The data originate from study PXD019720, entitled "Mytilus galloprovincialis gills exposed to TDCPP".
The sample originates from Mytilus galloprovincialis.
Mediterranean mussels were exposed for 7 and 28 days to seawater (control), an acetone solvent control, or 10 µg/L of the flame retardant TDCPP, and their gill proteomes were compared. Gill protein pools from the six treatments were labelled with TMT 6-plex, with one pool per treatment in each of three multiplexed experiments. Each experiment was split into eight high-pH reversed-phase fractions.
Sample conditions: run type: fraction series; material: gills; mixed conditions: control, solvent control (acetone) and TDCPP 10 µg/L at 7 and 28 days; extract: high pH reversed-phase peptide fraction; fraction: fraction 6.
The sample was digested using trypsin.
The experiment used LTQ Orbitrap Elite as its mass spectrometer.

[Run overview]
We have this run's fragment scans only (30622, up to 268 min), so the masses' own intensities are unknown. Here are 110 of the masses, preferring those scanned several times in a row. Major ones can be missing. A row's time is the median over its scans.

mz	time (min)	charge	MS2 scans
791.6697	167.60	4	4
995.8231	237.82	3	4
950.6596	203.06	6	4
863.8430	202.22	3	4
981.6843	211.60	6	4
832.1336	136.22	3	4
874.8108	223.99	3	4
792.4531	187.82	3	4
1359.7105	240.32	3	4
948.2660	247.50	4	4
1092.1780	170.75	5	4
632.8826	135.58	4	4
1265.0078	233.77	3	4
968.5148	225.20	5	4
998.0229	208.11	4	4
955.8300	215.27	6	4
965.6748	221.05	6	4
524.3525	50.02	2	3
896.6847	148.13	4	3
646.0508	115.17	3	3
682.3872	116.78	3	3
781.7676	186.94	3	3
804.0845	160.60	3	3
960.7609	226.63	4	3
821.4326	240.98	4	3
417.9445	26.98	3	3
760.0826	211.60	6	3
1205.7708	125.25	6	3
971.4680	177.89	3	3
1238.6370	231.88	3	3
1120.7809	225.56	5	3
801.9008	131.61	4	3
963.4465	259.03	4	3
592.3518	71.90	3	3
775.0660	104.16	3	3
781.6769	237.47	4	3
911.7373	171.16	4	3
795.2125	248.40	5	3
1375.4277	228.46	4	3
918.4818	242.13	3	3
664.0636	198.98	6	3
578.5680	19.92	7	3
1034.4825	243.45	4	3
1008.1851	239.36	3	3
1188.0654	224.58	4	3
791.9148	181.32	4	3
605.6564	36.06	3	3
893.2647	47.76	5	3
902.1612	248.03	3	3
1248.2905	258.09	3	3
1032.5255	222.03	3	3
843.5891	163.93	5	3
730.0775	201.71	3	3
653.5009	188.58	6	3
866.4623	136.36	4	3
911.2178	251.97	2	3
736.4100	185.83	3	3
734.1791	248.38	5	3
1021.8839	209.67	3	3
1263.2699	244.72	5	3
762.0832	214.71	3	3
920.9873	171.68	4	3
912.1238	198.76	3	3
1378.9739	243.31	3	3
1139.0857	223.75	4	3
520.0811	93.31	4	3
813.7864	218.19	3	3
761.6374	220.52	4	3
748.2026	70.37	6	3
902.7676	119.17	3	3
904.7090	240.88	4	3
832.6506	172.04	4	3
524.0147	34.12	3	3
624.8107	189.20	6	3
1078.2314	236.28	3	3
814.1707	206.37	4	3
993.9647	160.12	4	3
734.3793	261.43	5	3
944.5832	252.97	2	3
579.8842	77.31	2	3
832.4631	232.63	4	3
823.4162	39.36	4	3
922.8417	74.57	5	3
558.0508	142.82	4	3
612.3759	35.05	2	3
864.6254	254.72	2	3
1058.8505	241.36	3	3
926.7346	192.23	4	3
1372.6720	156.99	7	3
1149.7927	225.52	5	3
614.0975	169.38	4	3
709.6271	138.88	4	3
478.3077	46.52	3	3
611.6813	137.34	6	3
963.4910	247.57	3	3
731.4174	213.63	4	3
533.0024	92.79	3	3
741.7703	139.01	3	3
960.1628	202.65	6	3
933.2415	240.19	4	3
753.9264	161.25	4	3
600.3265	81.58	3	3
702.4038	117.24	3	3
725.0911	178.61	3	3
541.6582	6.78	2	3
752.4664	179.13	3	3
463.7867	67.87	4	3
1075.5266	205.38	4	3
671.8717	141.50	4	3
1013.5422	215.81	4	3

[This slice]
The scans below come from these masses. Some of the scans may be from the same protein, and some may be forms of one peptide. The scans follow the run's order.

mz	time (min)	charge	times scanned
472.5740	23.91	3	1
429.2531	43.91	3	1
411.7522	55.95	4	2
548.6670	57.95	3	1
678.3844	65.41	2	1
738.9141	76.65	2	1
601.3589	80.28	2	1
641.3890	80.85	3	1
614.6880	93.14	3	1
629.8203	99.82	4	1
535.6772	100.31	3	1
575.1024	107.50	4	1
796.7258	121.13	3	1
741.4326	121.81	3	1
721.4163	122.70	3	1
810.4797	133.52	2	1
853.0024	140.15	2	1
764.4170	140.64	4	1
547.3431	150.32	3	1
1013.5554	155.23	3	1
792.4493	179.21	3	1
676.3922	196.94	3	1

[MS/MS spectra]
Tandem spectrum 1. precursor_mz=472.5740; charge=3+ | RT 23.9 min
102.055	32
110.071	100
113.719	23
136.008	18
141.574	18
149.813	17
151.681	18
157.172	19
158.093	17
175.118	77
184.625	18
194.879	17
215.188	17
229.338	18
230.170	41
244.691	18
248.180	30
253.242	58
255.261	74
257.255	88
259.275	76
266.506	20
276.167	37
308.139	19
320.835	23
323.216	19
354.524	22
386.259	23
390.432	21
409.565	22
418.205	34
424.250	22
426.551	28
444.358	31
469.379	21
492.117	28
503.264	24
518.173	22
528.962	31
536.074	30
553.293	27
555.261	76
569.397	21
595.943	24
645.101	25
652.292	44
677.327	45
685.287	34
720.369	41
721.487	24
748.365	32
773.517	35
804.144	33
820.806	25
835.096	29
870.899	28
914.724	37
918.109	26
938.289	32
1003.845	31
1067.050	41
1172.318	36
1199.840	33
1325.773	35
Proposed sequence: [TMT6plex]-DTGSSAIHQDR
Probability correct: 80%
Source protein: Vacuolar protein sorting-associated protein 8 (MGAL_10B016223, A0A8B6FCH6), if the peptide is right
Peak labels:
110.071 → Imm-H
158.093 → y1-NH3
175.118 → y1
230.170 → tag ion
418.205 → y3
503.264 → b3
555.261 → y4
677.327 → b5
720.369 → a6
748.365 → b6

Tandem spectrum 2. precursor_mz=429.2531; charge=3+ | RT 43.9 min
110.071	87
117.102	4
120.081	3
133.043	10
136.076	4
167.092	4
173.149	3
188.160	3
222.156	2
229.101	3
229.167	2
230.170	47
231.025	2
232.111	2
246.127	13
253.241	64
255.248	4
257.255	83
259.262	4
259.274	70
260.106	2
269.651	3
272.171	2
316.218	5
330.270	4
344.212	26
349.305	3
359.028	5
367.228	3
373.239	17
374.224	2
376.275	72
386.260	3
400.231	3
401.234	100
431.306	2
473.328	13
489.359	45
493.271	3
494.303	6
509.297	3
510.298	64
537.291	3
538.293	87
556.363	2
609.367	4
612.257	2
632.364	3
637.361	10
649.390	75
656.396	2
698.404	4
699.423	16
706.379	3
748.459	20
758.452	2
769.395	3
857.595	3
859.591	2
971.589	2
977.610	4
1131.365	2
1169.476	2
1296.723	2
Proposed sequence: [TMT6plex]-NGHVC[Carbamidomethyl]IK[TMT6plex]
Probability correct: 99%
Source protein: Translation initiation factor 5A (MGAL_10B070807, A0A8B6BUC5)
Peak labels:
110.071 → Imm-H
133.043 → Imm-C(cam)
230.170 → tag ion
232.111 → int. VC[Carbamidomethyl]-CO
260.106 → int. VC[Carbamidomethyl]
269.651 → b3++
316.218 → a1
344.212 → b1
373.239 → a2
376.275 → y1
401.234 → b2
489.359 → y2
510.298 → a3
538.293 → b3
609.367 → a4
632.364 → y3-NH3
637.361 → b4
649.390 → y3
748.459 → y4

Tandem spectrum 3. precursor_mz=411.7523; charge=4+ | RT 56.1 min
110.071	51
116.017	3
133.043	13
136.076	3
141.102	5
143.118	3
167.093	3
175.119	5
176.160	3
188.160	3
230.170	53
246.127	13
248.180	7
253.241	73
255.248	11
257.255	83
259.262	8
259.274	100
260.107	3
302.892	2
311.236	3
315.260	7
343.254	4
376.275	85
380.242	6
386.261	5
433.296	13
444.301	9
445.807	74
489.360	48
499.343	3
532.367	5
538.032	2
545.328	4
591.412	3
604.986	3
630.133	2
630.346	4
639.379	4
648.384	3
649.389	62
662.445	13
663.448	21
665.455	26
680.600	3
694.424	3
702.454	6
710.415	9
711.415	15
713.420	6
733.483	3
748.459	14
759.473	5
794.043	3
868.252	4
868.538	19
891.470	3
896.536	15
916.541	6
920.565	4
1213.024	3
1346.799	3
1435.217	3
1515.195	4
Relative to scan 2, this peptide measures about 358.24 Da heavier. The peaks in common include scan 2's y1, y2, y3 and y4. Shifted by that mass: that scan's b1 to 702.454 (b2 here), b2 to 759.473 (b3 here), b3 to 896.536 (b4 here).
Proposed sequence: [TMT6plex]-K[TMT6plex]N[Deamidated]GHVC[Carbamidomethyl]IK[TMT6plex]
Probability correct: 99%
Source protein: Translation initiation factor 5A (MGAL_10B070807, A0A8B6BUC5)
Peak labels:
110.071 → Imm-H
133.043 → Imm-C(cam)
230.170 → tag ion
376.275 → y1
380.242 → b3++
489.360 → y2
649.389 → y3
702.454 → b2
748.459 → y4
759.473 → b3
868.538 → a4
896.536 → b4

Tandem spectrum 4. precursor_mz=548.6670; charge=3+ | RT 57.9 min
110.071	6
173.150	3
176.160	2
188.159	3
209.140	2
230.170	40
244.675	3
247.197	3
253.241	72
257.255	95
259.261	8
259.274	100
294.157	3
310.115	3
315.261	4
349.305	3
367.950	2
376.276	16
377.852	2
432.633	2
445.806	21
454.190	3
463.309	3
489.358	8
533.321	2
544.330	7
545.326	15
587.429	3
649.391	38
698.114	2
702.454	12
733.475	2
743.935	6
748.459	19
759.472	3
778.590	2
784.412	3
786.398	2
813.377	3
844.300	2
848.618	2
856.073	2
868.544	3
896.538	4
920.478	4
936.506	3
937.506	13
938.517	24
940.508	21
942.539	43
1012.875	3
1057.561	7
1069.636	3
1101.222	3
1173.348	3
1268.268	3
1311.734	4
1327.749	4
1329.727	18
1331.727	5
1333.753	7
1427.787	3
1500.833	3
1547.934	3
The same neutral mass as scan 3, in a different charge state, but 2 min later. Recurring here: that scan's b2, b3, b4, y1, y2, y3 and y4.
Proposed sequence: [TMT6plex]-K[TMT6plex]N[Deamidated]GHVC[Carbamidomethyl]IK[TMT6plex]
Probability correct: 99%
Source protein: Translation initiation factor 5A (MGAL_10B070807, A0A8B6BUC5)
Peak labels:
110.071 → Imm-H
230.170 → tag ion
294.157 → int. GHV
310.115 → int. N[Deamidated]GH
376.276 → y1
454.190 → int. GHVC[Carbamidomethyl]
489.358 → y2
587.429 → b1
649.391 → y3
702.454 → b2
748.459 → y4
759.472 → b3
868.544 → a4
896.538 → b4
942.539 → y6
1057.561 → y7

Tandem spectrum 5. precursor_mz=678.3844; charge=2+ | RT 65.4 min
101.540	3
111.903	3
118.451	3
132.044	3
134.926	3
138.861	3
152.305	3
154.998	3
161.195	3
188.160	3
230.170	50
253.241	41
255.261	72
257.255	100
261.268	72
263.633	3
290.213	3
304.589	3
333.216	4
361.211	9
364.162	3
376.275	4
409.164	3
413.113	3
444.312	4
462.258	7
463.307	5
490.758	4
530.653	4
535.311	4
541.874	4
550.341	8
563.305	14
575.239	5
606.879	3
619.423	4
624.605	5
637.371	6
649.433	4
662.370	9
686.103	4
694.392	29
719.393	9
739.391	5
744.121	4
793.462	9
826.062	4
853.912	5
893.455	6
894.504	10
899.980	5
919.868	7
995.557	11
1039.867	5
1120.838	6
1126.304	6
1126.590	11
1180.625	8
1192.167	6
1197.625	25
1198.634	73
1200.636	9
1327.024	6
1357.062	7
Proposed sequence: [TMT6plex]-MTTVGSSSK[TMT6plex]
Probability correct: 75%
Peak labels:
230.170 → tag ion
333.216 → a1
361.211 → b1
376.275 → y1
462.258 → b2
463.307 → y2
535.311 → a3
550.341 → y3
563.305 → b3
637.371 → y4
662.370 → b4
694.392 → y5
719.393 → b5
793.462 → y6
893.455 → b7
894.504 → y7
995.557 → y8

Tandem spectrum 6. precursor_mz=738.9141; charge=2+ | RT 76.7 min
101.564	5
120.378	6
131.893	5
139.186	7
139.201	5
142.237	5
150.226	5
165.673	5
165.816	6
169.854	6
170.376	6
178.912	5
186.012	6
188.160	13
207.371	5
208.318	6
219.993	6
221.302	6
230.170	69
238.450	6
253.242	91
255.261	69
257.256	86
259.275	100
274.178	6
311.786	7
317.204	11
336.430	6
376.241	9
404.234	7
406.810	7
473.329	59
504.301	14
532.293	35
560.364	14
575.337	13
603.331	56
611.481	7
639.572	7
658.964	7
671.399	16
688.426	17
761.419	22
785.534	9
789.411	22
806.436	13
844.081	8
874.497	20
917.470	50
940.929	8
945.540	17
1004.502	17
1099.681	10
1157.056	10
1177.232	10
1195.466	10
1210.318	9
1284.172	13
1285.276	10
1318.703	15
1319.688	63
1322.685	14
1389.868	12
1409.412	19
Proposed sequence: [TMT6plex]-SSQAWQSPK[TMT6plex]
Probability correct: 99%
Source protein: Malate dehydrogenase (MGAL_10B042068, A0A8B6C2Y2)
Peak labels:
230.170 → tag ion
317.204 → b1
376.241 → a2
404.234 → b2
473.329 → y2
504.301 → a3
532.293 → b3
560.364 → y3
575.337 → a4
603.331 → b4
671.399 → y4-NH3
688.426 → y4
761.419 → a5
789.411 → b5
874.497 → y5
917.470 → b6
945.540 → y6
1004.502 → b7

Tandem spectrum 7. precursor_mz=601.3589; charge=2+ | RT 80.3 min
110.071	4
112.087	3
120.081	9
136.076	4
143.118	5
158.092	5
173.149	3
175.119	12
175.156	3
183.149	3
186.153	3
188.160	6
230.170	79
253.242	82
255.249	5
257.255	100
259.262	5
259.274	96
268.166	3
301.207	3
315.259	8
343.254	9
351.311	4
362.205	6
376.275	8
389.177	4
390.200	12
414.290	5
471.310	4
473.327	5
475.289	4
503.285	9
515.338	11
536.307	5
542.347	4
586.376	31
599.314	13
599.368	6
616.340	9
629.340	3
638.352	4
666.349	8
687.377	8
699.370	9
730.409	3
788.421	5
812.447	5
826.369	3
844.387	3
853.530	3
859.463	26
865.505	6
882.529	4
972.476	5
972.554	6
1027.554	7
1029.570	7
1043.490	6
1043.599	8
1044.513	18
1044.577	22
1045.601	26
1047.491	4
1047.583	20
Proposed sequence: [TMT6plex]-IATAPLGSSR
Probability correct: 99%
Source protein: Uncharacterized protein (MGAL_10B019148, A0A8B6G795)
Peak labels:
112.087 → Imm-R-NH3
158.092 → y1-NH3
175.119 → y1
230.170 → tag ion
315.259 → a1
343.254 → b1
389.177 → y4-NH3
414.290 → b2
515.338 → b3
586.376 → b4
599.314 → y6-NH3
616.340 → y6
687.377 → y7
788.421 → y8
853.530 → b7
859.463 → y9
Probable second peptide in the scan: [TMT6plex]-AVAAGMPK[TMT6plex] (2+, m/z 601.87): y1 376.275, b3 471.310, y2 473.327, b4 542.347, b5 599.368, b6 730.409

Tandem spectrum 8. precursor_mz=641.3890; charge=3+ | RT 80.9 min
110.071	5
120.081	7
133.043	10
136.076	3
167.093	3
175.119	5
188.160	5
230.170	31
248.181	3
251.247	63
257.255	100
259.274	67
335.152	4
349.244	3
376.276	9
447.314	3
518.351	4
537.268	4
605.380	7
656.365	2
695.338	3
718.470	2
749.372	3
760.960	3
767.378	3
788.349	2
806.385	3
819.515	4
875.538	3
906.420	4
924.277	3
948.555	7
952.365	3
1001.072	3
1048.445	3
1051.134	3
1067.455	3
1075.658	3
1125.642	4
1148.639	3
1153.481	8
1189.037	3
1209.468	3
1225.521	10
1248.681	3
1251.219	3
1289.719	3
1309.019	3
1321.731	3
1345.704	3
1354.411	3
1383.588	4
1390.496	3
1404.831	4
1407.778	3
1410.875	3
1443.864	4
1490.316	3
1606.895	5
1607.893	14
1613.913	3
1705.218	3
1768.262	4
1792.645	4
Proposed sequence: [TMT6plex]-SNSK[TMT6plex]VETLSAAK[TMT6plex]
Probability correct: 90%
Source protein: VWFA domain-containing protein (MGAL_10B043752, A0A8B6BGT6)
Peak labels:
230.170 → tag ion
376.276 → y1
447.314 → y2
518.351 → y3
605.380 → y4
718.470 → y5
819.515 → y6
875.538 → b4
948.555 → y7

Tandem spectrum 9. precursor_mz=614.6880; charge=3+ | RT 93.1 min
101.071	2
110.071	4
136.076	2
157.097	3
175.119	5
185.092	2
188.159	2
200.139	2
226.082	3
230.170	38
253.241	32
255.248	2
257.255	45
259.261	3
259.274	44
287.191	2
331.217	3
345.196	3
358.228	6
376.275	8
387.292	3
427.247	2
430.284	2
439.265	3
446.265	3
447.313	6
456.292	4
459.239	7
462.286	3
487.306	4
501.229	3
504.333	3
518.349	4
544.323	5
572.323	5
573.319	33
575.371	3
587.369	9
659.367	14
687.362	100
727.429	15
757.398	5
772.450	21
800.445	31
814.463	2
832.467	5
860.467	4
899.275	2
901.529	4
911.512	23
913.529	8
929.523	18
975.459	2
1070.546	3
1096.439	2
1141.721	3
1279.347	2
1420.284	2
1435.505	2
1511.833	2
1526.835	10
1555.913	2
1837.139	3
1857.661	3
Proposed sequence: [TMT6plex]-GASQNIIPSS[Dehydrated]TGAAK[TMT6plex]
Probability correct: 50%
Runners-up: [TMT6plex]-GASQNIIPSST[Dehydrated]GAAK[TMT6plex] (30%); [TMT6plex]-GASQNIIPS[Dehydrated]STGAAK[TMT6plex] (10%)
The site of the modification is ambiguous.
Source protein: Glyceraldehyde-3-phosphate dehydrogenase (MGAL_10B004219, A0A8B6DZ81)
Peak labels (best match):
101.071 → Imm-Q
157.097 → int. PS-CO
185.092 → int. PS
230.170 → tag ion
287.191 → b1
358.228 → b2
376.275 → y1
427.247 → b3-H2O
430.284 → y2-NH3
447.313 → y2
518.349 → y3
573.319 → b4
575.371 → y4
659.367 → a5
687.362 → b5
727.429 → y6-H2O
772.450 → a6
800.445 → b6
814.463 → y7-H2O
832.467 → y7
911.512 → y8-H2O
913.529 → b7
929.523 → y8

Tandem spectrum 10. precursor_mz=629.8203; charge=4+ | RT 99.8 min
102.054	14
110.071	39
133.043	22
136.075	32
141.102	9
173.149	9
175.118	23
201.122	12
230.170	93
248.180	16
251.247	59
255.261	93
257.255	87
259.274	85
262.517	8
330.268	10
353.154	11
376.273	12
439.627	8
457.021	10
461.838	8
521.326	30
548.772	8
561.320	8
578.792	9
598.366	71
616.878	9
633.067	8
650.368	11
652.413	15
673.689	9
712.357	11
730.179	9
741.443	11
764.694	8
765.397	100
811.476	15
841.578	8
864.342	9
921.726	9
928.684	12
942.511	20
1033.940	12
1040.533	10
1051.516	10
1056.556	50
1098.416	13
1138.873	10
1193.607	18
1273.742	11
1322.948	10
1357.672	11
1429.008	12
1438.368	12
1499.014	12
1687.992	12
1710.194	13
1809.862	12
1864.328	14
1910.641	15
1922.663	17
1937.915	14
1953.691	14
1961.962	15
Proposed sequence: K[TMT6plex]YEDIC[Carbamidomethyl]PSTHNMNVPNVIR
Probability correct: 95%
Runners-up: [TMT6plex]-KYEDIC[Carbamidomethyl]PSTHNMNVPNVIR (5%)
The site of the modification is ambiguous.
Source protein: Translation initiation factor 5A (MGAL_10B070807, A0A8B6BUC5)
Peak labels (best match):
102.054 → Imm-E
110.071 → Imm-H
133.043 → Imm-C(cam)
136.075 → Imm-Y
175.118 → y1
230.170 → tag ion
330.268 → a1
353.154 → int. THN
521.326 → b2
598.366 → y5
650.368 → b3
765.397 → b4
811.476 → y7
942.511 → y8
1056.556 → y9
1193.607 → y10

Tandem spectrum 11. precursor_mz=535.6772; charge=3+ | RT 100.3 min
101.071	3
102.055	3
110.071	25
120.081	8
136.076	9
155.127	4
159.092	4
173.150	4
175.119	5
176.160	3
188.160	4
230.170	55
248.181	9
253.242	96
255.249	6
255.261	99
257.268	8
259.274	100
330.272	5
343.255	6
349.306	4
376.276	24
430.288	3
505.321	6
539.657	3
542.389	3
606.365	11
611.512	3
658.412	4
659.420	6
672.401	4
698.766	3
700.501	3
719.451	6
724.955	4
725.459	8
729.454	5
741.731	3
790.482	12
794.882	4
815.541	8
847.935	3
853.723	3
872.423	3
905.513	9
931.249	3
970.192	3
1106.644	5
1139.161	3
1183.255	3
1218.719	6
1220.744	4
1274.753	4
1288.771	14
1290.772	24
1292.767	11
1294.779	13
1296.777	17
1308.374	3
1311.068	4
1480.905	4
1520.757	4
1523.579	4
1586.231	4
Proposed sequence: [TMT6plex]-LK[TMT6plex]DALTEK[TMT6plex]
Probability correct: 90%
Source protein: Uncharacterized protein (MGAL_10B019148, A0A8B6G795)
Peak labels:
102.055 → Imm-E
230.170 → tag ion
343.255 → b1
376.276 → y1
505.321 → y2
606.365 → y3
700.501 → b2
719.451 → y4
790.482 → y5
815.541 → b3
905.513 → y6

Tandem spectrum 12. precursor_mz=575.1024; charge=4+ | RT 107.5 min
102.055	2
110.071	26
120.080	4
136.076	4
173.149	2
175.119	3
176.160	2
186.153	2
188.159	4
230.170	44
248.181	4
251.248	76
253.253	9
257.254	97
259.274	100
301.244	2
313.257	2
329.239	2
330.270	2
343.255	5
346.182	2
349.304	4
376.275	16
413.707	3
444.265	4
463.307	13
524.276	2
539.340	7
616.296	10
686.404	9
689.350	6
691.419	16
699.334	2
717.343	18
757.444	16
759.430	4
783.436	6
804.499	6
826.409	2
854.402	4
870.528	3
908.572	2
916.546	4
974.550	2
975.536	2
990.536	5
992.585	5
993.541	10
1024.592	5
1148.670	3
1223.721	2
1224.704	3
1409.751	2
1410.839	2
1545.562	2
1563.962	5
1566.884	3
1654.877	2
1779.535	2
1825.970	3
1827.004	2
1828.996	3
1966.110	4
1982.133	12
Proposed sequence: [TMT6plex]-VDK[TMT6plex]DK[TMT6plex]GYIDLSK[TMT6plex]
Probability correct: 90%
Source protein: Eukaryotic translation initiation factor 2 subunit 1 (MGAL_10B055447, A0A8B6DKW8)
Peak labels:
136.076 → Imm-Y
230.170 → tag ion
301.244 → a1
329.239 → b1
376.275 → y1
444.265 → b2
463.307 → y2
691.419 → y4
804.499 → y5
916.546 → b4
1024.592 → y7

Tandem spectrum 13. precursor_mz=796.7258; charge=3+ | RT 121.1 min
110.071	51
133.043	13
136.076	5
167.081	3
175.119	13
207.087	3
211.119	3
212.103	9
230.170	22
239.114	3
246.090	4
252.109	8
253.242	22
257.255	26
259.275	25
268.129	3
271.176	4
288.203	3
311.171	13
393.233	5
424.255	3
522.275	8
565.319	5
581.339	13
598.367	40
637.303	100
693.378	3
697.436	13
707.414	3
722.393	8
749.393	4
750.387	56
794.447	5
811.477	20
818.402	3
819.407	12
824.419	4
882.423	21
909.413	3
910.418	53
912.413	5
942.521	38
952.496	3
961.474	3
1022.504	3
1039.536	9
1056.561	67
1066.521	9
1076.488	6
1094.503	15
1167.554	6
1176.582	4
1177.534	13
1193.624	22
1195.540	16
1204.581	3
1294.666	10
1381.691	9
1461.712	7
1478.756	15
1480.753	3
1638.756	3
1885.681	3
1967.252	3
Against scan 10, this peptide measures about 128.10 Da lighter. The peaks in common include that scan's y1, y5, y7, y8, y9 and y10. Shifted by that mass: scan 10's b2 to 393.233 (b1 here), b3 to 522.275 (b2 here), b4 to 637.303 (b3 here).
Proposed sequence: [TMT6plex]-YEDIC[Carbamidomethyl]PSTHNMNVPNVIR
Probability correct: 99%
Source protein: Translation initiation factor 5A (MGAL_10B070807, A0A8B6BUC5)
Peak labels:
110.071 → Imm-H
133.043 → Imm-C(cam)
136.076 → Imm-Y
175.119 → y1
211.119 → int. TH-CO
212.103 → int. PN
230.170 → tag ion
239.114 → int. TH
246.090 → int. NM
252.109 → int. HN
271.176 → y2-NH3
288.203 → y2
311.171 → int. NVP
393.233 → b1
424.255 → int. PNVI
522.275 → b2
581.339 → y5-NH3
598.367 → y5
637.303 → b3
697.436 → y6
722.393 → a4
750.387 → b4
794.447 → y7-NH3
811.477 → y7
882.423 → a5
910.418 → b5
942.521 → y8
1039.536 → y9-NH3
1056.561 → y9
1076.488 → b7-H2O
1094.503 → b7
1167.554 → a8
1177.534 → b8-H2O
1193.624 → y10
1195.540 → b8
1294.666 → y11
1381.691 → y12
1478.756 → y13

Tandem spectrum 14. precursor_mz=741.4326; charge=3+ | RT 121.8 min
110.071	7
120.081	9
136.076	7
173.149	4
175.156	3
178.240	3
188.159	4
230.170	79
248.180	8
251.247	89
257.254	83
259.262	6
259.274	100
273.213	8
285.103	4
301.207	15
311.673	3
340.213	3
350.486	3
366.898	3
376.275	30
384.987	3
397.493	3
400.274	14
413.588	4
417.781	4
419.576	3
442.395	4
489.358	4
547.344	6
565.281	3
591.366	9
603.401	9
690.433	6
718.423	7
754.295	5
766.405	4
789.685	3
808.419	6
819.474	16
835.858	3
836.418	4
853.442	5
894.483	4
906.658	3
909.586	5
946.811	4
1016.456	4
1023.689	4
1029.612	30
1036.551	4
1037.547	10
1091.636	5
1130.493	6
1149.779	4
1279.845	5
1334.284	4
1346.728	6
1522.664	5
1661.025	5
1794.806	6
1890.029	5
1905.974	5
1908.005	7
Proposed sequence: [TMT6plex]-AVFC[Carbamidomethyl]EK[TMT6plex]PITDNIK[TMT6plex]
Probability correct: 99%
Source protein: Myo-inositol 2-dehydrogenase / D-chiro-inositol 1-dehydrogenase (MGAL_10B001551, A0A8B6BXG1)
Peak labels:
120.081 → Imm-F
230.170 → tag ion
273.213 → a1
301.207 → b1
376.275 → y1
400.274 → b2
489.358 → y2
547.344 → b3
603.401 → y3
718.423 → y4
808.419 → a5
819.474 → y5
836.418 → b5
1029.612 → y7

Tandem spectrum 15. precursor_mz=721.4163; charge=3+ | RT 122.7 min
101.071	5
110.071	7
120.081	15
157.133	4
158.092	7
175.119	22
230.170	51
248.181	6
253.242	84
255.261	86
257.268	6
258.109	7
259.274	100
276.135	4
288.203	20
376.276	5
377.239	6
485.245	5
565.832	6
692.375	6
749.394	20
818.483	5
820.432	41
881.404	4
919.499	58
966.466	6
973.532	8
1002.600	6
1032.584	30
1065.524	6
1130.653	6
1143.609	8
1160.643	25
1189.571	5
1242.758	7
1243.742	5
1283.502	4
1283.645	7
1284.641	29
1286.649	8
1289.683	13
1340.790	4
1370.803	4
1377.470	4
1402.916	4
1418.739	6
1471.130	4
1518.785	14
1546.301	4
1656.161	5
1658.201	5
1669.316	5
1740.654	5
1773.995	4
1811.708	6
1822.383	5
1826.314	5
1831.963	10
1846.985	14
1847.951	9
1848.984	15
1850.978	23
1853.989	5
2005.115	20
Proposed sequence: [TMT6plex]-GK[TMT6plex]TQEQIVAGFQELR
Probability correct: 99%
Source protein: Prefoldin subunit 2 (MGAL_10B003478, A0A8B6BNH3)
Peak labels:
101.071 → Imm-Q
120.081 → Imm-F
158.092 → y1-NH3
175.119 → y1
230.170 → tag ion
276.135 → int. AGF
288.203 → y2
565.832 → b6++
692.375 → y5
749.394 → y6
820.432 → y7
919.499 → y8
1002.600 → b5
1032.584 → y9
1130.653 → b6
1143.609 → y10-NH3
1160.643 → y10
1243.742 → b7
1289.683 → y11
1518.785 → y13

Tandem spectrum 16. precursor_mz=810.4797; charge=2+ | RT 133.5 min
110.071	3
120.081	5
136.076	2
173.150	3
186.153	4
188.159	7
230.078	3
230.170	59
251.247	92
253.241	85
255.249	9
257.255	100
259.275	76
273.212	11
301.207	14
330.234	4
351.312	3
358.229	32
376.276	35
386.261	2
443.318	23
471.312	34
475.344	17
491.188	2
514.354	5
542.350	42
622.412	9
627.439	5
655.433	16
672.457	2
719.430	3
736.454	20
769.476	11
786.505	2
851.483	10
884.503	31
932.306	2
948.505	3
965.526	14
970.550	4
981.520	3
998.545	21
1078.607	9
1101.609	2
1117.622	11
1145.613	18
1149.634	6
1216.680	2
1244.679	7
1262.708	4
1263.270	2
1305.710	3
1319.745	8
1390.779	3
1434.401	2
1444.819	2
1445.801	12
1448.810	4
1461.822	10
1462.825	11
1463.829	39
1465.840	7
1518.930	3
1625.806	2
Proposed sequence: [TMT6plex]-AGIALNDNFVK[TMT6plex]
Probability correct: 99%
Source protein: Glyceraldehyde-3-phosphate dehydrogenase (MGAL_10B004219, A0A8B6DZ81)
Peak labels:
120.081 → Imm-F
230.078 → int. ND
230.170 → tag ion
273.212 → a1
301.207 → b1
330.234 → a2
358.229 → b2
376.276 → y1
443.318 → a3
471.312 → b3
475.344 → y2
491.188 → int. NDNF
514.354 → a4
542.350 → b4
622.412 → y3
627.439 → a5
655.433 → b5
719.430 → y4-NH3
736.454 → y4
769.476 → b6
851.483 → y5
884.503 → b7
948.505 → y6-NH3
965.526 → y6
970.550 → a8
981.520 → b8-NH3
998.545 → b8
1078.607 → y7
1117.622 → a9
1145.613 → b9
1216.680 → a10
1244.679 → b10
1319.745 → y10

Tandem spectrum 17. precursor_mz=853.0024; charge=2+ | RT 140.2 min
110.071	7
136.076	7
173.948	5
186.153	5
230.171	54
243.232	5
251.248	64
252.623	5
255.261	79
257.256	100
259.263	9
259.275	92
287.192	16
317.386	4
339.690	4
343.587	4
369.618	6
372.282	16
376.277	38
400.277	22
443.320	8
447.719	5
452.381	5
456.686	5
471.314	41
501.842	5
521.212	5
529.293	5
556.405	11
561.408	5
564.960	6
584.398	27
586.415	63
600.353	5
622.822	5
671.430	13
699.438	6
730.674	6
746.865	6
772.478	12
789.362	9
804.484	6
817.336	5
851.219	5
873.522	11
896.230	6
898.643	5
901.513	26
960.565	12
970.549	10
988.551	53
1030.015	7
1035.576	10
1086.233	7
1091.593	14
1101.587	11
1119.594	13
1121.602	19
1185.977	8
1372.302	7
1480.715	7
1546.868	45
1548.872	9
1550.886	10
Proposed sequence: [TMT6plex]-GLALSTESMPIK[TMT6plex]
Probability correct: 99%
Source protein: Eukaryotic translation initiation factor 2 subunit 1 (MGAL_10B055447, A0A8B6DKW8)
Peak labels:
230.171 → tag ion
287.192 → b1
372.282 → a2
376.277 → y1
400.277 → b2
443.320 → a3
471.314 → b3
556.405 → a4
584.398 → b4
586.415 → y3
671.430 → b5
772.478 → b6
804.484 → y5
873.522 → a7
901.513 → b7
970.549 → b8-H2O
988.551 → b8
1091.593 → a9
1101.587 → b9-H2O
1119.594 → b9
1121.602 → y8

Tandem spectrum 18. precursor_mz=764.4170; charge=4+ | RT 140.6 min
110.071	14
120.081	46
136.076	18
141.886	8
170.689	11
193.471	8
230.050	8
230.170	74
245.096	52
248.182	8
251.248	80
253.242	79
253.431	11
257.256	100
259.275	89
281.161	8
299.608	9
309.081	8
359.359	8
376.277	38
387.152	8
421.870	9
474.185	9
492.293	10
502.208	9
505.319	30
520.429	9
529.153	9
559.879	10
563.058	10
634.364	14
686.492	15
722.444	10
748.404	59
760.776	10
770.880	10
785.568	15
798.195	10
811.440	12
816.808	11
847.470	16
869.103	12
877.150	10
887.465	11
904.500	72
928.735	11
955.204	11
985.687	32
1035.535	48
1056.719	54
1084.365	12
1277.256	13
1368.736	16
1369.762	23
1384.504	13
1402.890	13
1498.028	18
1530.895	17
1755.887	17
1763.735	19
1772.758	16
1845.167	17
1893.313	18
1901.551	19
Proposed sequence: [TMT6plex]-K[TMT6plex]VVISAPSSDSPM[Oxidation]FVMGVNEEK[TMT6plex]
Probability correct: 98%
Source protein: Glyceraldehyde-3-phosphate dehydrogenase (MGAL_10B004219, A0A8B6DZ81)
Peak labels:
120.081 → Imm-F
230.170 → tag ion
376.277 → y1
387.152 → int. PSSD
474.185 → int. PSSDS
505.319 → y2
634.364 → y3
686.492 → b2
748.404 → y4
785.568 → b3
847.470 → y5
887.465 → y6-NH3
904.500 → y6
985.687 → b5
1035.535 → y7
1056.719 → b6

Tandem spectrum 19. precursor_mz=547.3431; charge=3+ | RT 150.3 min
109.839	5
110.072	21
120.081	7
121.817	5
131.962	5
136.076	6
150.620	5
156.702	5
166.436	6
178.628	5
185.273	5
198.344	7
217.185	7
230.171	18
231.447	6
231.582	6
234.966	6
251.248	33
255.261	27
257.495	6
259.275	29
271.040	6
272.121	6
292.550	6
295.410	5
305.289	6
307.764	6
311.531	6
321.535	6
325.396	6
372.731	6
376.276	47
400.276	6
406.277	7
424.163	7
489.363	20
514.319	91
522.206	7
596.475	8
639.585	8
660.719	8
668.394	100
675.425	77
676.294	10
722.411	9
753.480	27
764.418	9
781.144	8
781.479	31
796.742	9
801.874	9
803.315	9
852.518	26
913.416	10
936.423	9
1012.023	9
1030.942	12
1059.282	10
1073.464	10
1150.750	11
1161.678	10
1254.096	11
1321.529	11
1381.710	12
Proposed sequence: [TMT6plex]-GLNPGLAIGEIK[TMT6plex]
Probability correct: 99%
Source protein: Succinate dehydrogenase [ubiquinone] iron-sulfur subunit, mitochondrial (MGAL_10B013957, A0A8B6BH70)
Peak labels:
230.171 → tag ion
376.276 → y1
400.276 → b2
489.363 → y2
514.319 → b3
668.394 → b5
675.425 → y4
753.480 → a6
781.479 → b6
852.518 → b7

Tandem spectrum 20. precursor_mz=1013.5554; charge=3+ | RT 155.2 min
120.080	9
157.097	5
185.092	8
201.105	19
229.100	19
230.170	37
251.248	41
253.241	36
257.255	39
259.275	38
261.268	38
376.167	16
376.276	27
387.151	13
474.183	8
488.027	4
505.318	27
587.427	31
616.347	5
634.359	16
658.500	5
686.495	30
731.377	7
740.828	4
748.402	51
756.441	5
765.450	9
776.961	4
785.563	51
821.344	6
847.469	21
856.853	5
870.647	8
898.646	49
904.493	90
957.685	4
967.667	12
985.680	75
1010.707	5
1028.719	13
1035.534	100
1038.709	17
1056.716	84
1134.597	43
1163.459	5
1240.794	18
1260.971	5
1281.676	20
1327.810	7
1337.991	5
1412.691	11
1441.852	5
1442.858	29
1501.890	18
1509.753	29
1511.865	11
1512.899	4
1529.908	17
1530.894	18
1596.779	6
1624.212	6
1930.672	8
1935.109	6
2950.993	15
Compared with scan 18, this peptide measures about 15.99 Da lighter. Recurring here: that scan's b6, y1, y2, y3, y4, y5, y6 and y7.
Proposed sequence: [TMT6plex]-K[TMT6plex]VVISAPSSDSPMFVMGVNEEK[TMT6plex]
Probability correct: 99%
Source protein: Glyceraldehyde-3-phosphate dehydrogenase (MGAL_10B004219, A0A8B6DZ81)
Peak labels:
120.080 → Imm-F
157.097 → int. GV
185.092 → int. PS
201.105 → int. PM-CO
229.100 → int. PM
230.170 → tag ion
376.167 → int. PMF
376.276 → y1
387.151 → int. PSSD
474.183 → int. PSSDS
505.318 → y2
587.427 → b1
616.347 → y3-H2O
634.359 → y3
658.500 → a2
686.495 → b2
731.377 → y4-NH3
748.402 → y4
756.441 → b11-H2O++
765.450 → b11++
785.563 → b3
847.469 → y5
870.647 → a4
898.646 → b4
904.493 → y6
957.685 → a5
967.667 → b5-H2O
985.680 → b5
1028.719 → a6
1035.534 → y7
1038.709 → b6-H2O
1056.716 → b6
1134.597 → y8
1240.794 → b8
1281.676 → y9
1412.691 → y10
1442.858 → b10
1501.890 → a11
1509.753 → y11
1511.865 → b11-H2O
1529.908 → b11
1596.779 → y12

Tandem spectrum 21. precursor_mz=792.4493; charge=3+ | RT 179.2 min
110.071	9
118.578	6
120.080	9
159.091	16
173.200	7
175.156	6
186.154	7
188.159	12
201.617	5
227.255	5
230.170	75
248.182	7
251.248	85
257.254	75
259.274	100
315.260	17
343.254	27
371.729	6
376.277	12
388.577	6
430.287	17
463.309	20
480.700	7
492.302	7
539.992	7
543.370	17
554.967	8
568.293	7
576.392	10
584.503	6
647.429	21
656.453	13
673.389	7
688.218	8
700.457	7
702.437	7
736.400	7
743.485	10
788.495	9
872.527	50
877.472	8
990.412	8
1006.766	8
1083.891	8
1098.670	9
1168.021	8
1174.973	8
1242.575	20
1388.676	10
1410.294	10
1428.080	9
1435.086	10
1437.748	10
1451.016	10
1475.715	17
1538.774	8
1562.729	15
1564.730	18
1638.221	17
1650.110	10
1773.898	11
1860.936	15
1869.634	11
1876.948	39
Proposed sequence: [TMT6plex]-LSLLSEWQGVRDDALSK[TMT6plex]
Probability correct: 99%
Source protein: Uncharacterized protein (MGAL_10B028229, A0A8B6HCM0)
Peak labels:
159.091 → Imm-W
230.170 → tag ion
315.260 → a1
343.254 → b1
376.277 → y1
430.287 → b2
463.309 → y2
543.370 → b3
576.392 → y3
647.429 → y4
656.453 → b4
743.485 → b5
872.527 → b6

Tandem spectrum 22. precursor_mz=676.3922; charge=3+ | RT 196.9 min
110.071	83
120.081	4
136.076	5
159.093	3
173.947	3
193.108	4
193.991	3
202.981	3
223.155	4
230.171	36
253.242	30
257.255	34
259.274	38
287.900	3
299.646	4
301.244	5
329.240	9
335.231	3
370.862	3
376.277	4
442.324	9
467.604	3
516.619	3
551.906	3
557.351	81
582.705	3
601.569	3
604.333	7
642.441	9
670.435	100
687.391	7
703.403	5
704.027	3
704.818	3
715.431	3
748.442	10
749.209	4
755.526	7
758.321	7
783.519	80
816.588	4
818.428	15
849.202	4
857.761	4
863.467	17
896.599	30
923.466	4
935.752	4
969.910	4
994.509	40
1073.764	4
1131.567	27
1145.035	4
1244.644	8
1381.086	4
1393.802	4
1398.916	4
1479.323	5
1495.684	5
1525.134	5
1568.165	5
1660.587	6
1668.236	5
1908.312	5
Proposed sequence: [TMT6plex]-VIDLLLHMN[Deamidated]K[TMT6plex]VDSA
Probability correct: 99%
Source protein: Glyceraldehyde-3-phosphate dehydrogenase (MGAL_10B004219, A0A8B6DZ81)
Peak labels:
110.071 → Imm-H
230.171 → tag ion
301.244 → a1
329.240 → b1
442.324 → b2
557.351 → b3
604.333 → int. MN[Deamidated]K[TMT6plex]
642.441 → a4
670.435 → b4
687.391 → int. N[Deamidated]K[TMT6plex]VD
703.403 → int. MN[Deamidated]K[TMT6plex]V
748.442 → y5
755.526 → a5
783.519 → b5
863.467 → y6
896.599 → b6
994.509 → y7
1131.567 → y8
1244.644 → y9

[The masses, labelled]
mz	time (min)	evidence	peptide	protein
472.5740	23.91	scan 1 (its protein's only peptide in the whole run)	[TMT6plex]-DTGSSAIHQDR (uncertain)	Vacuolar protein sorting-associated protein 8 (A0A8B6FCH6), if the peptide is right (rests on one peptide)
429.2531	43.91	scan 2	[TMT6plex]-NGHVC[Carbamidomethyl]IK[TMT6plex]	Translation initiation factor 5A (A0A8B6BUC5)
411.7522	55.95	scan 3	[TMT6plex]-K[TMT6plex]N[Deamidated]GHVC[Carbamidomethyl]IK[TMT6plex]	Translation initiation factor 5A (A0A8B6BUC5)
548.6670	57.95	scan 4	[TMT6plex]-K[TMT6plex]N[Deamidated]GHVC[Carbamidomethyl]IK[TMT6plex]	Translation initiation factor 5A (A0A8B6BUC5)
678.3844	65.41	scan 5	[TMT6plex]-MTTVGSSSK[TMT6plex] (uncertain)	-
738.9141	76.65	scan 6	[TMT6plex]-SSQAWQSPK[TMT6plex]	Malate dehydrogenase (A0A8B6C2Y2)
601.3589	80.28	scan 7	[TMT6plex]-IATAPLGSSR	Uncharacterized protein (A0A8B6G795)
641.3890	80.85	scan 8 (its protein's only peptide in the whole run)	[TMT6plex]-SNSK[TMT6plex]VETLSAAK[TMT6plex]	VWFA domain-containing protein (A0A8B6BGT6) (rests on one peptide)
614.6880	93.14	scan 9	[TMT6plex]-GASQNIIPSS[Dehydrated]TGAAK[TMT6plex] (site uncertain)	Glyceraldehyde-3-phosphate dehydrogenase (A0A8B6DZ81)
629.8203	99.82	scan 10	K[TMT6plex]YEDIC[Carbamidomethyl]PSTHNMNVPNVIR (site uncertain)	Translation initiation factor 5A (A0A8B6BUC5)
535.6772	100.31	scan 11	[TMT6plex]-LK[TMT6plex]DALTEK[TMT6plex]	Uncharacterized protein (A0A8B6G795)
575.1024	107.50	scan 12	[TMT6plex]-VDK[TMT6plex]DK[TMT6plex]GYIDLSK[TMT6plex]	Eukaryotic translation initiation factor 2 subunit 1 (A0A8B6DKW8)
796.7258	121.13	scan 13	[TMT6plex]-YEDIC[Carbamidomethyl]PSTHNMNVPNVIR	Translation initiation factor 5A (A0A8B6BUC5)
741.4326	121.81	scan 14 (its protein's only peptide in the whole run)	[TMT6plex]-AVFC[Carbamidomethyl]EK[TMT6plex]PITDNIK[TMT6plex]	Myo-inositol 2-dehydrogenase / D-chiro-inositol 1-dehydrogenase (A0A8B6BXG1) (rests on one peptide)
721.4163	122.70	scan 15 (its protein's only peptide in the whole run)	[TMT6plex]-GK[TMT6plex]TQEQIVAGFQELR	Prefoldin subunit 2 (A0A8B6BNH3) (rests on one peptide)
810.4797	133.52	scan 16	[TMT6plex]-AGIALNDNFVK[TMT6plex]	Glyceraldehyde-3-phosphate dehydrogenase (A0A8B6DZ81)
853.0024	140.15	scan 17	[TMT6plex]-GLALSTESMPIK[TMT6plex]	Eukaryotic translation initiation factor 2 subunit 1 (A0A8B6DKW8)
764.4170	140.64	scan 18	[TMT6plex]-K[TMT6plex]VVISAPSSDSPM[Oxidation]FVMGVNEEK[TMT6plex]	Glyceraldehyde-3-phosphate dehydrogenase (A0A8B6DZ81)
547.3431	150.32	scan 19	[TMT6plex]-GLNPGLAIGEIK[TMT6plex]	Succinate dehydrogenase [ubiquinone] iron-sulfur subunit, mitochondrial (A0A8B6BH70)
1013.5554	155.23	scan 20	[TMT6plex]-K[TMT6plex]VVISAPSSDSPMFVMGVNEEK[TMT6plex]	Glyceraldehyde-3-phosphate dehydrogenase (A0A8B6DZ81)
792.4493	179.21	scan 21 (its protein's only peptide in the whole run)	[TMT6plex]-LSLLSEWQGVRDDALSK[TMT6plex]	Uncharacterized protein (A0A8B6HCM0) (rests on one peptide)
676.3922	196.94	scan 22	[TMT6plex]-VIDLLLHMN[Deamidated]K[TMT6plex]VDSA	Glyceraldehyde-3-phosphate dehydrogenase (A0A8B6DZ81)

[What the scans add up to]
- Scans 2, 3, 4, 10 and 13: 4 peptides of Translation initiation factor 5A (MGAL_10B070807, A0A8B6BUC5). These scans cover residues 30-37 and 71-89 of its 324 residues.
- Scans 7 and 11: 2 peptides of Uncharacterized protein (MGAL_10B019148, A0A8B6G795). These scans cover residues 25-34 and 156-163 of its 332 residues.
- Scans 9, 16, 18, 20 and 22: 4 peptides of Glyceraldehyde-3-phosphate dehydrogenase (MGAL_10B004219, A0A8B6DZ81). These scans cover residues 116-137, 199-213, 297-307 and 322-335 of its 335 residues.
- Scans 12 and 17: 2 peptides of Eukaryotic translation initiation factor 2 subunit 1 (MGAL_10B055447, A0A8B6DKW8). These scans cover residues 75-86 and 232-243 of its 346 residues.